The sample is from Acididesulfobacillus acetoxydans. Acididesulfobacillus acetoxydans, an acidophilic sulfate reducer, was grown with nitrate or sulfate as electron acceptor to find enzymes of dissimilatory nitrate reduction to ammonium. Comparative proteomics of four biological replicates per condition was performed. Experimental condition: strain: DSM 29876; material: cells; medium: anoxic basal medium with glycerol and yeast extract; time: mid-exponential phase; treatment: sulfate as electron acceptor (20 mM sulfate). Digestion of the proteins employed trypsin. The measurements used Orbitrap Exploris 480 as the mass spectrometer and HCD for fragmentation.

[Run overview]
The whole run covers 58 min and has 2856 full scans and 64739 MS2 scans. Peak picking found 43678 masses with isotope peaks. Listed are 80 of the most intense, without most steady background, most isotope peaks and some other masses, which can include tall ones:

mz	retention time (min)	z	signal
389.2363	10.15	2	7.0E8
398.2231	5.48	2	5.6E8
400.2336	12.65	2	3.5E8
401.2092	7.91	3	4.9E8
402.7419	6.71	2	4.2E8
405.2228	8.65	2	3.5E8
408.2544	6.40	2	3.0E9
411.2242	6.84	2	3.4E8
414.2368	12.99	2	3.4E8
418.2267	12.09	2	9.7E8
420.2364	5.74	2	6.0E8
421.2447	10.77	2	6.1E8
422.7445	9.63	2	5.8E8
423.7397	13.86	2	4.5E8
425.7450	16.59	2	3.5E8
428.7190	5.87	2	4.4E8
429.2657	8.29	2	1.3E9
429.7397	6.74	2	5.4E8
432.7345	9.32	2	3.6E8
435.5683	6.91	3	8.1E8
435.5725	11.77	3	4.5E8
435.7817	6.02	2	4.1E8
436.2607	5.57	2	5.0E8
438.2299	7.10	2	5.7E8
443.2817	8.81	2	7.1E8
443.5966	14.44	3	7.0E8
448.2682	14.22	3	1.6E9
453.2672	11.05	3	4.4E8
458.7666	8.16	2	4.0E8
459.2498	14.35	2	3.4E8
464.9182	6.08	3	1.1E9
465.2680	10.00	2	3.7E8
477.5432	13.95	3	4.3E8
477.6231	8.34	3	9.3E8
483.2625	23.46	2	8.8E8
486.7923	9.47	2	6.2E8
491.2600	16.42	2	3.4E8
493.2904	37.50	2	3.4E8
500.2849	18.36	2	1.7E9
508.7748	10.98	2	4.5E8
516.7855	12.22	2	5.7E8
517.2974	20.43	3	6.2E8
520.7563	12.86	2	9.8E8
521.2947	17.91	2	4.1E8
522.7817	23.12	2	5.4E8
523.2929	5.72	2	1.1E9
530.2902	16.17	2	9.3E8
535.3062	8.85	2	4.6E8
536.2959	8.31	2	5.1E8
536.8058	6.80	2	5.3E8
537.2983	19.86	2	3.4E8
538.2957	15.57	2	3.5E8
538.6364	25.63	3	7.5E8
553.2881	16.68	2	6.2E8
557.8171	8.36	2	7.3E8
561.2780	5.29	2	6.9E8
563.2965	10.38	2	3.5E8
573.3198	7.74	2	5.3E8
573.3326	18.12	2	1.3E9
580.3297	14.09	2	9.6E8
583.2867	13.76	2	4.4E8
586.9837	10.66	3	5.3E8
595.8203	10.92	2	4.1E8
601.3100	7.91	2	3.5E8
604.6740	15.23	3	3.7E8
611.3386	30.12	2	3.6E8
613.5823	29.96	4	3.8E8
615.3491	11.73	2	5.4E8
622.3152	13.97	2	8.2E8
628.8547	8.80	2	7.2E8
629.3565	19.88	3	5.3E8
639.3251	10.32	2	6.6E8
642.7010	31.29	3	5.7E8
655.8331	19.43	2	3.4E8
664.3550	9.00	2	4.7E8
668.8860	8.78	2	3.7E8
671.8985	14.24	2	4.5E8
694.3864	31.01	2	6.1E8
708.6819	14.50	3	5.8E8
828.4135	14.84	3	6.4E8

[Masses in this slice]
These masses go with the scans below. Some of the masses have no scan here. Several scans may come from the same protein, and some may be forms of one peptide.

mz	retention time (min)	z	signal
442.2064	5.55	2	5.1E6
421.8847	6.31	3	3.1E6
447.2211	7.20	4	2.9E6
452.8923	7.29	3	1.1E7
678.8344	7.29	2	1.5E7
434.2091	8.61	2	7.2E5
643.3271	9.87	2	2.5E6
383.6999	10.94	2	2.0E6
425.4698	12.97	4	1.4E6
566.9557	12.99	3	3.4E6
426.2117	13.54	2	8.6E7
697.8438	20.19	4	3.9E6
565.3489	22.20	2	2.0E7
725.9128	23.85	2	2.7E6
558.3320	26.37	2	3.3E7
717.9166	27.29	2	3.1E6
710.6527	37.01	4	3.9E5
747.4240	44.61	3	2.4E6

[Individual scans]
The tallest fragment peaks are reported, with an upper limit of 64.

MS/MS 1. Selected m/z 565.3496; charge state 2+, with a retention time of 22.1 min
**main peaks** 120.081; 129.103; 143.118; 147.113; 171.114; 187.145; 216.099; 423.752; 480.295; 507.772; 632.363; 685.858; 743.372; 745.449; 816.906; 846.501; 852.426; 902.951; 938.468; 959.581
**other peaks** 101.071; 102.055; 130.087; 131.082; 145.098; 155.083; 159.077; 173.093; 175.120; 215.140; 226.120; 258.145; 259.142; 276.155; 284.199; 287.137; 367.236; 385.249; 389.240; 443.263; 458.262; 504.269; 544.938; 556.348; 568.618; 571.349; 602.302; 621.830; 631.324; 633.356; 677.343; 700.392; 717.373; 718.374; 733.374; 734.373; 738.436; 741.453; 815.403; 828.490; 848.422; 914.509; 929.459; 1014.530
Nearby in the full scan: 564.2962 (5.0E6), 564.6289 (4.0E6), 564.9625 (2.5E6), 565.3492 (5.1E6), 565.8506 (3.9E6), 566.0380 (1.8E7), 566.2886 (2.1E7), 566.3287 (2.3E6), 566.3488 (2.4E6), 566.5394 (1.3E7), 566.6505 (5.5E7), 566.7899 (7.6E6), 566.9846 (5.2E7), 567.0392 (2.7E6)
Likeliest peptide: GLITIKDIEK [high, 99%]
What each peak is:
y1: 147.11
y2: 276.16
y3: 389.24
y4: 504.27
y5: 632.36
y6: 745.45
y7: 846.50
y7^2: 423.75
y8: 959.58
y8^2: 480.30
b2: 171.11
b3: 284.20
b4: 385.25
b7: 741.45
y1-18: 129.10
y1-17: 130.09
y2-18: 258.15
y7-18: 828.49
b4-18: 367.24
a2: 143.12
precursor-18^2: 556.35
internal IT-28: 187.15
internal IT: 215.14
internal TIKD: 458.26
imm E: 102.06

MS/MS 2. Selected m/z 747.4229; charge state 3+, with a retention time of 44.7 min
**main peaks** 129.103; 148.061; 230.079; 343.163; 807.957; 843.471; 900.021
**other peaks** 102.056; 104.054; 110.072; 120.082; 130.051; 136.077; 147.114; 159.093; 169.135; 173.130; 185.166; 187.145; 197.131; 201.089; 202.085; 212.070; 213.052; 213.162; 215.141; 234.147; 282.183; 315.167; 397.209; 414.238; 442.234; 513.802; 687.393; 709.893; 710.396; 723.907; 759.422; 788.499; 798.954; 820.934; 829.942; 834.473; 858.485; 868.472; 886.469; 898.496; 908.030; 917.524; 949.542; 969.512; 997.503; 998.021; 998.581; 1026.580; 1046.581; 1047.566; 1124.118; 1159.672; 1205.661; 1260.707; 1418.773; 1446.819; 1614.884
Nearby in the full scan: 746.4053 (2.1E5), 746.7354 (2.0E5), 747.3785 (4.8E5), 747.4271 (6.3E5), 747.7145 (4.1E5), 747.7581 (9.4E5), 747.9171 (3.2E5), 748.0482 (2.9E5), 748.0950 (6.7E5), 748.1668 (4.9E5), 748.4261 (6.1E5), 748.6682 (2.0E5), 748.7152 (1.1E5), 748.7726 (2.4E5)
Likeliest peptide: DNLVIAPVGTTLEEAKELLSK [high, 99%]
What each peak is:
y1: 147.11
y2: 234.15
y7: 788.50
y8: 917.52
y9: 1046.58
y10: 1159.67
y11: 1260.71
y13: 1418.77
y13^2: 709.89
y14^2: 759.42
y15: 1614.88
y15^2: 807.96
y16^2: 843.47
y17^2: 900.02
y18^2: 949.54
b2: 230.08
b3: 343.16
b4: 442.23
b20^2: 1047.57
y1-18: 129.10
y15-18^2: 798.95
y16-18^2: 834.47
b2-18: 212.07
b2-17: 213.05
a2: 202.09
a3: 315.17
a4: 414.24
internal PV-28: 169.14
internal LV-28: 185.17
internal TL-28: 187.15
internal PV: 197.13
internal EA: 201.09
internal LV: 213.16
internal TL: 215.14
internal IAP: 282.18
imm E: 102.06
y13^2+i: 710.40

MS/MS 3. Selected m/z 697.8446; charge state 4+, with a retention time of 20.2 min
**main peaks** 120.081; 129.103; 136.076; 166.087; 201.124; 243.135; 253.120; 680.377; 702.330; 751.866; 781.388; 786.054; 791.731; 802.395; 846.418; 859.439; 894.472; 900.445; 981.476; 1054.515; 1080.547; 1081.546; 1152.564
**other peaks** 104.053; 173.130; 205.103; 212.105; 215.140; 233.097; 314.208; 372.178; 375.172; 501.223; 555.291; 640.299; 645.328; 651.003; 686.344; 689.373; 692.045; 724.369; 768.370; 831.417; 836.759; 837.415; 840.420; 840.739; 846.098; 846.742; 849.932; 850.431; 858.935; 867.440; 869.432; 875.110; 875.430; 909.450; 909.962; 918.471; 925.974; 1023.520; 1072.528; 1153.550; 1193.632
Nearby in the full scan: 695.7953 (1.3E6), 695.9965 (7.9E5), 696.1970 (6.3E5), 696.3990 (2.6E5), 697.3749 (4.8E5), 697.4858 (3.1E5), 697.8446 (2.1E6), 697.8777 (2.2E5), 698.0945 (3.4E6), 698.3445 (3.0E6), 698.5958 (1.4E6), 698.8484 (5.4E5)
Likeliest peptide: MTAAGLRESHPHDVTITKESPNYSF [high, 99%]
What each peak is:
y1: 166.09
y2: 253.12
b2: 233.10
b4: 375.17
b10: 1054.52
b13^2: 702.33
b14^2: 751.87
b15^2: 802.40
b16^2: 858.94
b17^2: 909.45
b20^2: 1081.55
b22^3: 791.73
b16-18^2: 849.93
b17-18^2: 900.45
b20-18^2: 1072.53
a2: 205.10
internal VT-28: 173.13
internal VT: 201.12
internal PN: 212.11
internal TI: 215.14
internal VTI: 314.21
imm M: 104.05
imm F: 120.08
imm Y: 136.08
b16-18^2+i: 850.43
b16^2+i: 859.44
Probably co-isolated: IEEELGESAVYR (2+), giving b2 243.14, b3 372.18, b4 501.22, y6 724.37, y7 781.39, y8 894.47, y9 1023.52, y10 1152.56

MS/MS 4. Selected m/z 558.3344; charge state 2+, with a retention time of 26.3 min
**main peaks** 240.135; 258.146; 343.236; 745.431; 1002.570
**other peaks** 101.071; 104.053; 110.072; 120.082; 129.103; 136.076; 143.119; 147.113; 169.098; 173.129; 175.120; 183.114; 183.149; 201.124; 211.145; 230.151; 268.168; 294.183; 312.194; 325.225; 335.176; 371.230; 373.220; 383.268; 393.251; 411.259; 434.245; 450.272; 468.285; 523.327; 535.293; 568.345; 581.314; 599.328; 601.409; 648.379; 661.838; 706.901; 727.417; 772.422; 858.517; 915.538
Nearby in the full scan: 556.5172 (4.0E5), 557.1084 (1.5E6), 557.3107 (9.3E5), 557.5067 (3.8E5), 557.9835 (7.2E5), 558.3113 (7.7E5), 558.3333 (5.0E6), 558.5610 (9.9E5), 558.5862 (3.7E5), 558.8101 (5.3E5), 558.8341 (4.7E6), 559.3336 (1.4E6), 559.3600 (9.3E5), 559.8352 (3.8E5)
Likeliest peptide: ISGIPITVGMK [high, 99%]
What each peak is:
y1: 147.11
y3: 335.18
y4: 434.25
y5: 535.29
y6: 648.38
y7: 745.43
y7^2: 373.22
y8: 858.52
y9: 915.54
y10: 1002.57
b2: 201.12
b3: 258.15
b4: 371.23
b5: 468.29
y1-18: 129.10
y7-18: 727.42
b2-18: 183.11
b3-18: 240.14
b5-18: 450.27
a2: 173.13
a3: 230.15
a4: 343.24
internal IP-28: 183.15
internal IP: 211.15
internal GIP: 268.17
internal PIT-18: 294.18
internal PIT: 312.19
internal PITV: 411.26
internal PITVGM: 599.33
imm M: 104.05

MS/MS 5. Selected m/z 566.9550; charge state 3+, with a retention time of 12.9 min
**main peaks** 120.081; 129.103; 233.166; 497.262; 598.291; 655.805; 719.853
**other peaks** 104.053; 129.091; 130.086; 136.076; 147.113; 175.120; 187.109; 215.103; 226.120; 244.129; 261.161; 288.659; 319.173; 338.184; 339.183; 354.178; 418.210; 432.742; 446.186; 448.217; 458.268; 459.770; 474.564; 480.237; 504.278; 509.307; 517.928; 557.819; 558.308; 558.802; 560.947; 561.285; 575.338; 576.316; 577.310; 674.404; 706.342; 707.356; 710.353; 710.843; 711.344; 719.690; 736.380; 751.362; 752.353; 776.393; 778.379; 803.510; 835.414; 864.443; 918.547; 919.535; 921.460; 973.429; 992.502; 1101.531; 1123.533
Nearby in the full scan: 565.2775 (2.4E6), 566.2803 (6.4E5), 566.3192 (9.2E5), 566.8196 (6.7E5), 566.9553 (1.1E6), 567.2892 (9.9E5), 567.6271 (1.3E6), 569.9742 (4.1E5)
Likeliest peptide: VYRGMGSIGAMKEGSR [high, 99%]
What each peak is:
y1: 175.12
y3: 319.17
y4: 448.22
y5: 576.32
y5^2: 288.66
y6: 707.36
y6^2: 354.18
y7: 778.38
y8: 835.41
y8^2: 418.21
b7: 751.36
b8: 864.44
b9: 921.46
b10: 992.50
b11: 1123.53
y5-18: 558.31
b14-18^2: 710.35
b14-17^2: 710.84
precursor-18^3: 560.95
precursor-17^3: 561.29
imm M: 104.05
imm Y: 136.08
b14-17^2+i: 711.34

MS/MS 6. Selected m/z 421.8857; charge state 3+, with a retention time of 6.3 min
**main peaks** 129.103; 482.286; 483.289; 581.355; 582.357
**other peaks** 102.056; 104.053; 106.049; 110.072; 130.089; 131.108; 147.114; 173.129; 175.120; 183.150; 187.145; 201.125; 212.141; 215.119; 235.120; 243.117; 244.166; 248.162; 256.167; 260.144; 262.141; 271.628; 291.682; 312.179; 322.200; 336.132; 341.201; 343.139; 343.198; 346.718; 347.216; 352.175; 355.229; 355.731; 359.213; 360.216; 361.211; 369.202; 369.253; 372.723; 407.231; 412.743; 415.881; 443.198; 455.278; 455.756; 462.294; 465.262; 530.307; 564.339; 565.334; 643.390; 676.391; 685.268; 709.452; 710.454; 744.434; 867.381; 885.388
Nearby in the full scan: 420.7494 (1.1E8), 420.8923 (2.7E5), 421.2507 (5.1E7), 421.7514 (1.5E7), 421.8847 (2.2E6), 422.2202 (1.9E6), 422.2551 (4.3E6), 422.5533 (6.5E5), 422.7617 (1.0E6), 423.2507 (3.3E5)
Likeliest peptide: ESHPHDVTITK [fairly high, 90%]
What each peak is:
y1: 147.11
y2: 248.16
y4: 462.29
y6: 676.39
y7^2: 407.23
y8^2: 455.76
y1-18: 129.10
y1-17: 130.09
b3-18: 336.13
b6-18: 685.27
b6-18^2: 343.14
b8-18: 885.39
b8-18^2: 443.20
a1: 102.06
precursor-18^3: 415.88
imm H: 110.07
Probably co-isolated: MKVLGHR (2+), giving y1 175.12, b2 260.14, y2 312.18, b3 359.21, y3 369.20, y4 482.29, y5 581.36, y6 709.45

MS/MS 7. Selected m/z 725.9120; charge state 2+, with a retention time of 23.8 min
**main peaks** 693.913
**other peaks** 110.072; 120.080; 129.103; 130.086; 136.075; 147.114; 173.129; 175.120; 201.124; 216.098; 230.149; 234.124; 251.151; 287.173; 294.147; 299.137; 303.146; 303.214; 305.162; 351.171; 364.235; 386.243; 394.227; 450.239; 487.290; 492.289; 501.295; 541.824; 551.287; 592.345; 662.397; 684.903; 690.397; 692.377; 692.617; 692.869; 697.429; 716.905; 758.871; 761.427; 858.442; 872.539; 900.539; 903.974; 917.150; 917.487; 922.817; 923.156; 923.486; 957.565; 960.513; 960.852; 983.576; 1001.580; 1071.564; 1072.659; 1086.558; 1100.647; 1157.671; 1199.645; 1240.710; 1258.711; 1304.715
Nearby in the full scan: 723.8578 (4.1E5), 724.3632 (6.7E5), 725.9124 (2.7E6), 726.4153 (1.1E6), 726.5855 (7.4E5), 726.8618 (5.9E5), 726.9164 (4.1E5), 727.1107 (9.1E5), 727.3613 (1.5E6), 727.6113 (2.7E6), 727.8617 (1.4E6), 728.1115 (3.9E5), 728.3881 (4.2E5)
Likeliest peptide: YRISGIPITVGM[Oxidation]K [high, 99%]
What each peak is:
y1: 147.11
y2: 294.15
y3: 351.17
y4: 450.24
y5: 551.29
y7: 761.43
b6: 690.40
b7^2: 394.23
b8: 900.54
b9: 1001.58
b9^2: 501.30
b10: 1100.65
b11: 1157.67
b12: 1304.72
y1-18: 129.10
y1-17: 130.09
y2-64: 230.15
y3-64: 287.17
y4-64: 386.24
y5-64: 487.29
y7-64: 697.43
b2-17: 303.15
b9-18: 983.58
b9-18^2: 492.29
b10-18^2: 541.82
b12-64: 1240.71
a6: 662.40
a8: 872.54
a10: 1072.66
precursor-64^2: 693.91
precursor-18^2: 716.91
imm Y: 136.08

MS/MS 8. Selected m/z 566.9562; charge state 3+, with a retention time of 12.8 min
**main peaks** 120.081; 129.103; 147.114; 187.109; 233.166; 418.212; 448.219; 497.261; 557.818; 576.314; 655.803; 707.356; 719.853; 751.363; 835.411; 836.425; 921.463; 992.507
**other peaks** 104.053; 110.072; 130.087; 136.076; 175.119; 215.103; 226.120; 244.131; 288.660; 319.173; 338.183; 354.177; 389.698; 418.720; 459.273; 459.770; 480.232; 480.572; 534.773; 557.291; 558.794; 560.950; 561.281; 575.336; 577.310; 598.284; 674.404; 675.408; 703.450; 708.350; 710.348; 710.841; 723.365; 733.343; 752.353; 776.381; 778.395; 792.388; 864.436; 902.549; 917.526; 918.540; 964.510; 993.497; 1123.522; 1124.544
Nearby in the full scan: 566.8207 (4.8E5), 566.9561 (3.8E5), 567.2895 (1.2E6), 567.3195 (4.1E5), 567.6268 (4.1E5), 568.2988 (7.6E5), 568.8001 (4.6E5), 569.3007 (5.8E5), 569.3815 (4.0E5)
Same precursor as scan 5 and at about the same time. Recurring here: that scan's y4, y5, y5^2, y6, y6^2, y7, y8 and y8^2.
Likeliest peptide: VYRGMGSIGAMKEGSR [high, 99%]
What each peak is:
y1: 175.12
y3: 319.17
y4: 448.22
y5: 576.31
y5^2: 288.66
y6: 707.36
y6^2: 354.18
y7: 778.40
y7^2: 389.70
y8: 835.41
y8^2: 418.21
b7: 751.36
b8: 864.44
b9: 921.46
b10: 992.51
b11: 1123.52
b7-18: 733.34
b14-18^2: 710.35
b14-17^2: 710.84
a7: 723.37
a10: 964.51
precursor-18^3: 560.95
precursor-17^3: 561.28
imm M: 104.05
imm Y: 136.08

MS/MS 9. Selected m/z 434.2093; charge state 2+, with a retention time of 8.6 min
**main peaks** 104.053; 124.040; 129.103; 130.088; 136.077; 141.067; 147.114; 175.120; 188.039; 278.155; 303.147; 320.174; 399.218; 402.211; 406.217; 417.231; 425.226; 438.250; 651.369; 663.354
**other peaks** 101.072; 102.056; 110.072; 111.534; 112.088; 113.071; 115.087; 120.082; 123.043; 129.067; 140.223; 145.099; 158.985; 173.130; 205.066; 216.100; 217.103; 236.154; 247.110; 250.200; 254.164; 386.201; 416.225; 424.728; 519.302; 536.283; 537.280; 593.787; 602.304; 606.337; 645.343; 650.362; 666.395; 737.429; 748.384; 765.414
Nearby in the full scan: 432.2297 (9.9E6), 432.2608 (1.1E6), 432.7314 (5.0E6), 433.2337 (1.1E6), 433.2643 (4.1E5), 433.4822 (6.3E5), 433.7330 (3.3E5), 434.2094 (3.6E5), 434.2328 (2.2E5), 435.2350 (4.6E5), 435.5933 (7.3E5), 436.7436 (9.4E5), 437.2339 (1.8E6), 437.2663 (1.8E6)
Likeliest peptide: GM[Oxidation]GSIGAMK [high, 99%]
What each peak is:
y1: 147.11
y2: 278.16
y4: 406.22
y5: 519.30
y6: 606.34
y7: 663.35
b2: 205.07
y1-18: 129.10
y1-17: 130.09
y7-18: 645.34
b2-64: 141.07
precursor-64^2: 402.21
imm M: 104.05

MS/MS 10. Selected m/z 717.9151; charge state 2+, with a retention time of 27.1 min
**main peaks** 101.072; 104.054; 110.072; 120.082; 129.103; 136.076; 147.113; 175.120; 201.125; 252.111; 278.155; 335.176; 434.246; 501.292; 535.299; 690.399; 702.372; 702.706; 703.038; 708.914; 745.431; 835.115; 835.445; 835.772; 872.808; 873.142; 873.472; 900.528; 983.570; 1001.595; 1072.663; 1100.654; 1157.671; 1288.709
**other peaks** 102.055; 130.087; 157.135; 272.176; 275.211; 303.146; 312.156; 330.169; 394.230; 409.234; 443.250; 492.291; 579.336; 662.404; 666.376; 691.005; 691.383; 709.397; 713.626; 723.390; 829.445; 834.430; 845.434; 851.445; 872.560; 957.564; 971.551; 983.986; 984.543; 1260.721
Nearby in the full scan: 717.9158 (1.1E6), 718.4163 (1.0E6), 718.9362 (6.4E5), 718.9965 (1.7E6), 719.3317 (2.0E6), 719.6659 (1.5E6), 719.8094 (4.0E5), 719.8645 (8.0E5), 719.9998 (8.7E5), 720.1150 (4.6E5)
Relative to scan 7, this peptide measures about 15.99 Da lighter. The peaks in common include that scan's b6, b7^2, b8, b9, b9^2, b10, b11 and y1. Moved by the same mass: that scan's b12 to 1288.71, y2 to 278.16, y3 to 335.18, y4 to 434.25, y5 to 535.30.
Likeliest peptide: YRISGIPITVGMK [high, 99%]
What each peak is:
y1: 147.11
y2: 278.16
y3: 335.18
y4: 434.25
y5: 535.30
y7: 745.43
b6: 690.40
b7^2: 394.23
b8: 900.53
b9: 1001.60
b9^2: 501.29
b10: 1100.65
b11: 1157.67
b11^2: 579.34
b12: 1288.71
y1-18: 129.10
y1-17: 130.09
b2-17: 303.15
b9-18: 983.57
b9-17: 984.54
b9-18^2: 492.29
a6: 662.40
a10: 1072.66
a12: 1260.72
precursor-18^2: 708.91
precursor-17^2: 709.40
internal IS: 201.13
imm M: 104.05
imm Y: 136.08

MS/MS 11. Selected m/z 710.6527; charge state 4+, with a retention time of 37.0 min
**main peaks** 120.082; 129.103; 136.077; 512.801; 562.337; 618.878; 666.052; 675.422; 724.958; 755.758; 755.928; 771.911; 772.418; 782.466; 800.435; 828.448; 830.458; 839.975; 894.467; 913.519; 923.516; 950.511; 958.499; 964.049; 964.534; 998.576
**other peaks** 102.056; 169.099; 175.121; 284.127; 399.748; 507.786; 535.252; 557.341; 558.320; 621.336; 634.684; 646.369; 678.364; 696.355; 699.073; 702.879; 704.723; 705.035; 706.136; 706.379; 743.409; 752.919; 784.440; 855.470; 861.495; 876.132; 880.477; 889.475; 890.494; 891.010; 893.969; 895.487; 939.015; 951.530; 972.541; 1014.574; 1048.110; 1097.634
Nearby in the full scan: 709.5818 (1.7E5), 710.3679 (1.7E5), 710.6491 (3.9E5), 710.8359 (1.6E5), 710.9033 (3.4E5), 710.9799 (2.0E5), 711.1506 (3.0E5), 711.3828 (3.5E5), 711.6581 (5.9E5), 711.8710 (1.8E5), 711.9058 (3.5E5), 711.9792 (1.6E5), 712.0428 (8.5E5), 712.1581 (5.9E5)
Likeliest peptide: SSRIIGEGLTFDDVLLVPARSEVLPR [high, 99%]
What each peak is:
y1: 175.12
y9^2: 512.80
y10^2: 562.34
y11^2: 618.88
y12^2: 675.42
y13^2: 724.96
y14^2: 782.47
y15^2: 839.98
y17^2: 964.05
b5: 557.34
b7: 743.41
b8: 800.44
b9: 913.52
b10: 1014.57
b10^2: 507.79
b13^2: 696.36
internal PA: 169.10
imm E: 102.06
imm F: 120.08

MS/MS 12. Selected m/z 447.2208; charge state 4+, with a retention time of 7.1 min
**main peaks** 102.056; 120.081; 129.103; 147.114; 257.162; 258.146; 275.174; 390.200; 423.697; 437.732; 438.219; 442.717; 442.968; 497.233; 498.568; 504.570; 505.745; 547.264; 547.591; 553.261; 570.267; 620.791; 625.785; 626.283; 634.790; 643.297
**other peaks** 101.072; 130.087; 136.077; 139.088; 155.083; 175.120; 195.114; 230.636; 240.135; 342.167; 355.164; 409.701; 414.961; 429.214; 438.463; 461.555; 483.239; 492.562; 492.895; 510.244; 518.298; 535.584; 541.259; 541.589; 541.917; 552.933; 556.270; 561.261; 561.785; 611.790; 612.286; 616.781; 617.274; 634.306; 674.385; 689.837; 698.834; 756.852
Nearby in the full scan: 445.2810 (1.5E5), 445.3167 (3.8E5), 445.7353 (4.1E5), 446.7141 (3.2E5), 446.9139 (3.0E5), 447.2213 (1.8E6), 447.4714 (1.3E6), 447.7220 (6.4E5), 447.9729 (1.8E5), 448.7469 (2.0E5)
Likeliest peptide: EGSRDRYFQEKDQK [fairly high, 90%]
What each peak is:
y1: 147.11
y2: 275.17
y3: 390.20
y4: 518.30
y13^4: 414.96
b9^2: 570.27
b10^2: 634.79
b11^2: 698.83
b12^3: 504.57
b13^3: 547.26
y1-18: 129.10
y1-17: 130.09
y2-18: 257.16
y2-17: 258.15
b6-18^2: 342.17
b7-18^2: 423.70
b8-18^2: 497.23
b9-18^2: 561.26
b10-18^2: 625.79
b10-17^2: 626.28
b11-18^2: 689.84
a1: 102.06
precursor-18^4: 442.72
precursor-17^4: 442.97
imm Q: 101.07
imm F: 120.08
imm Y: 136.08

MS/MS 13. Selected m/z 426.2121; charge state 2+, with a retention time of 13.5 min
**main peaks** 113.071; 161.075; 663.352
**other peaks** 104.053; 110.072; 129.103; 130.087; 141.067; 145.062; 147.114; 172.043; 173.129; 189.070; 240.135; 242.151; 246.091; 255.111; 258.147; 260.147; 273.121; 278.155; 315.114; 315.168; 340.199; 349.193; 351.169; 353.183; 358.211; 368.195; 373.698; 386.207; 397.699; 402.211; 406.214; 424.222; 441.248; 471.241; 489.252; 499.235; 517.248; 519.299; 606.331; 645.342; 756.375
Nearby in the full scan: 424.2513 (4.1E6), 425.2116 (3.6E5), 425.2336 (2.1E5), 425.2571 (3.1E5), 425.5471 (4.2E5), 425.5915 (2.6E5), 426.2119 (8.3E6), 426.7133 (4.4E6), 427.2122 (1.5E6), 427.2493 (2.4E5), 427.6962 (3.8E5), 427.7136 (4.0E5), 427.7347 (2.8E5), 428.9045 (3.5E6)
Compared with scan 9, the neutral mass is about 15.99 Da lighter. The peaks in common include that scan's y1, y2, y4, y5, y6 and y7. Moved by the same mass: that scan's b2 to 189.07.
Likeliest peptide: GMGSIGAMK [high, 99%]
What each peak is:
y1: 147.11
y2: 278.16
y3: 349.19
y4: 406.21
y5: 519.30
y6: 606.33
y7: 663.35
y8^2: 397.70
b2: 189.07
b3: 246.09
y1-18: 129.10
y1-17: 130.09
y7-18: 645.34
b4-18: 315.11
a2: 161.08
internal GS: 145.06
internal GSI-18: 240.14
internal IGA: 242.15
internal GSI: 258.15
internal GSIG: 315.17
imm M: 104.05

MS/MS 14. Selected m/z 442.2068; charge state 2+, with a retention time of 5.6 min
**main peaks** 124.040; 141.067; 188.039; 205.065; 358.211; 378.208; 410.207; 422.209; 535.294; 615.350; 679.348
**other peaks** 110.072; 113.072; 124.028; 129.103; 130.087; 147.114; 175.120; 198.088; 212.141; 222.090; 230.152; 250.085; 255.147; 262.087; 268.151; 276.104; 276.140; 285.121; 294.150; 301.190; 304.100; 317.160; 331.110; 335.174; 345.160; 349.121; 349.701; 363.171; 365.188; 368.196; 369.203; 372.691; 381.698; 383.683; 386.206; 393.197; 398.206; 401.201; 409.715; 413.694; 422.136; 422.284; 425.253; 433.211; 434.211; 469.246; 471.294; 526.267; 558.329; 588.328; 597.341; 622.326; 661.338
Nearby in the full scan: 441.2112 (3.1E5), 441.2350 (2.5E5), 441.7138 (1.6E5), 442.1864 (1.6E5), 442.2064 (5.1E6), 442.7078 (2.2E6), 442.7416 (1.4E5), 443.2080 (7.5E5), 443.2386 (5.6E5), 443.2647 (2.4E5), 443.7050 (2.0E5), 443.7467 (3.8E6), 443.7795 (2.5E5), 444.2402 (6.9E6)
Compared with scan 9, the neutral mass is about 16.00 Da heavier. The peaks in common include scan 9's b2 and y1. Moved by the same mass: scan 9's y2 to 294.15, y4 to 422.21, y5 to 535.29, y6 to 622.33, y7 to 679.35.
Likeliest peptide: GM[Oxidation]GSIGAM[Oxidation]K [high, 99%]
What each peak is:
y1: 147.11
y2: 294.15
y3: 365.19
y4: 422.21
y5: 535.29
y5^2: 268.15
y6: 622.33
y7: 679.35
y8^2: 413.69
b2: 205.07
b3: 262.09
b4: 349.12
y1-18: 129.10
y1-17: 130.09
y2-64: 230.15
y2-18: 276.14
y3-64: 301.19
y4-64: 358.21
y5-64: 471.29
y6-64: 558.33
y7-64: 615.35
y7-18: 661.34
y8-64^2: 381.70
b2-64: 141.07
b3-64: 198.09
b4-64: 285.12
b4-18: 331.11
b5-64: 398.21
b7-64: 526.27
precursor-64^2: 410.21
internal GAM[Oxidation]: 276.10

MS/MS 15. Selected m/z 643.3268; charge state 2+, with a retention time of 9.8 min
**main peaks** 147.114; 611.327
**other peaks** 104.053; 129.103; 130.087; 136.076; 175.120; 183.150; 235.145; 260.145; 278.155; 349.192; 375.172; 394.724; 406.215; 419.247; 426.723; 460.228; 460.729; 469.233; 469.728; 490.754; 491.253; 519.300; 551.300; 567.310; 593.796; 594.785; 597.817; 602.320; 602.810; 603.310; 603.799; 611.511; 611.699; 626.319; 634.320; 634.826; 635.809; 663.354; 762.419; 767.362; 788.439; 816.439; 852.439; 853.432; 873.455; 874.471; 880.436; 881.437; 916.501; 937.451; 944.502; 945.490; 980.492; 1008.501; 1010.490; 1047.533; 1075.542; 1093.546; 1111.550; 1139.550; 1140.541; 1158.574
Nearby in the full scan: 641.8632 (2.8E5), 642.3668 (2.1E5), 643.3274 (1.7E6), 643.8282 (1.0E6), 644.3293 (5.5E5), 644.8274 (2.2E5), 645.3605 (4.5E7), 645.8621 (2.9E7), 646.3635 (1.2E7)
Against scan 9, the neutral mass is about 418.24 Da heavier. Recurring here: that scan's y1, y2, y4, y5 and y7.
Likeliest peptide: VYRGM[Oxidation]GSIGAMK [high, 99%]
What each peak is:
y1: 147.11
y2: 278.16
y3: 349.19
y4: 406.22
y5: 519.30
y7: 663.35
y11^2: 593.80
b3: 419.25
b7: 767.36
b8: 880.44
b9: 937.45
b9^2: 469.23
b10: 1008.50
b11: 1139.55
y1-18: 129.10
y1-17: 130.09
y2-18: 260.15
b7-18^2: 375.17
b8-64: 816.44
b9-18^2: 460.23
b9-17^2: 460.73
b10-64: 944.50
b11-64: 1075.54
a2: 235.15
a8: 852.44
a11: 1111.55
precursor-64^2: 611.33
precursor-18^2: 634.32
precursor-17^2: 634.83
imm M: 104.05
imm Y: 136.08

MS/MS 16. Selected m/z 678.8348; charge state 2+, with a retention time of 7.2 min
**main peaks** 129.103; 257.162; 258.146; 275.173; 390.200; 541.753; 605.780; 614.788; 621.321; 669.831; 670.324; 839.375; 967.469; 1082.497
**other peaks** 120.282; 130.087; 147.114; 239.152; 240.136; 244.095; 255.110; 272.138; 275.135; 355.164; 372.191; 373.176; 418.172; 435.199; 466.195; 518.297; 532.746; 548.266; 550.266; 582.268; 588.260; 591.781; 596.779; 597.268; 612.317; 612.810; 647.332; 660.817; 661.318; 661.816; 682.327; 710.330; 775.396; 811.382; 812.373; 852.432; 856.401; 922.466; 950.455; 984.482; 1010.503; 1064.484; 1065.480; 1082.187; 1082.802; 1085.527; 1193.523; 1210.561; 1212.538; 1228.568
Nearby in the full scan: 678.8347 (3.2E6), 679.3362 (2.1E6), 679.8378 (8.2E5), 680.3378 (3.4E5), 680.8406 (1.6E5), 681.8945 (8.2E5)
Compared with scan 12, this peptide measures about 429.20 Da lighter. Shared peaks include that scan's y1, y2, y3 and y4.
Likeliest peptide: DRYFQEKDQK [high, 99%]
What each peak is:
y1: 147.11
y2: 275.17
y3: 390.20
y4: 518.30
y5: 647.33
y6: 775.40
y7: 922.47
y8: 1085.53
y9^2: 621.32
b2: 272.14
b3: 435.20
b4: 582.27
b5: 710.33
b6: 839.38
b7: 967.47
b8: 1082.50
b8^2: 541.75
b9: 1210.56
b9^2: 605.78
y1-18: 129.10
y1-17: 130.09
y2-18: 257.16
y2-17: 258.15
y3-18: 372.19
y3-17: 373.18
y9-18^2: 612.32
y9-17^2: 612.81
b2-17: 255.11
b3-17: 418.17
b7-17: 950.46
b8-18: 1064.48
b8-17: 1065.48
b8-18^2: 532.75
b9-17: 1193.52
b9-18^2: 596.78
b9-17^2: 597.27
a6: 811.38
precursor-18^2: 669.83
precursor-17^2: 670.32
internal DQ: 244.10

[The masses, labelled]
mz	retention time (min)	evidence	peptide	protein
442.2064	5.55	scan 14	GM[Oxidation]GSIGAM[Oxidation]K	guaB
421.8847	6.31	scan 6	ESHPHDVTITK	guaB
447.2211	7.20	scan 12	EGSRDRYFQEKDQK	guaB
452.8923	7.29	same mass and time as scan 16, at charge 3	DRYFQEKDQK	guaB
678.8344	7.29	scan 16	DRYFQEKDQK	guaB
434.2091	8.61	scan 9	GM[Oxidation]GSIGAMK	guaB
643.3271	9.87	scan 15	VYRGM[Oxidation]GSIGAMK	guaB
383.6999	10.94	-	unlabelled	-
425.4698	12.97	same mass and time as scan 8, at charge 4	VYRGMGSIGAMKEGSR	guaB
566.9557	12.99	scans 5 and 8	VYRGMGSIGAMKEGSR	guaB
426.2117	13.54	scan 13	GMGSIGAMK	guaB
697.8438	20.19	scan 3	MTAAGLRESHPHDVTITKESPNYSF	guaB
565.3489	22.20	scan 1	GLITIKDIEK	guaB
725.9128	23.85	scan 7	YRISGIPITVGM[Oxidation]K	guaB
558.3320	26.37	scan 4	ISGIPITVGMK	guaB
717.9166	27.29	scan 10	YRISGIPITVGMK	guaB
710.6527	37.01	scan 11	SSRIIGEGLTFDDVLLVPARSEVLPR	guaB
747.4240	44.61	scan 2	DNLVIAPVGTTLEEAKELLSK	guaB

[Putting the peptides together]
- Scans 1, 2, 3, 4, 5, 6, 7, 8, 9, 10, 11, 12, 13, 14, 15 and 16: 12 peptides of Inosine-5'-monophosphate dehydrogenase (guaB, A0A8S0VY11). These scans cover residues 2-27, 117-129, 156-176, 193-202, 383-408 and 459-483 of its 483 residues.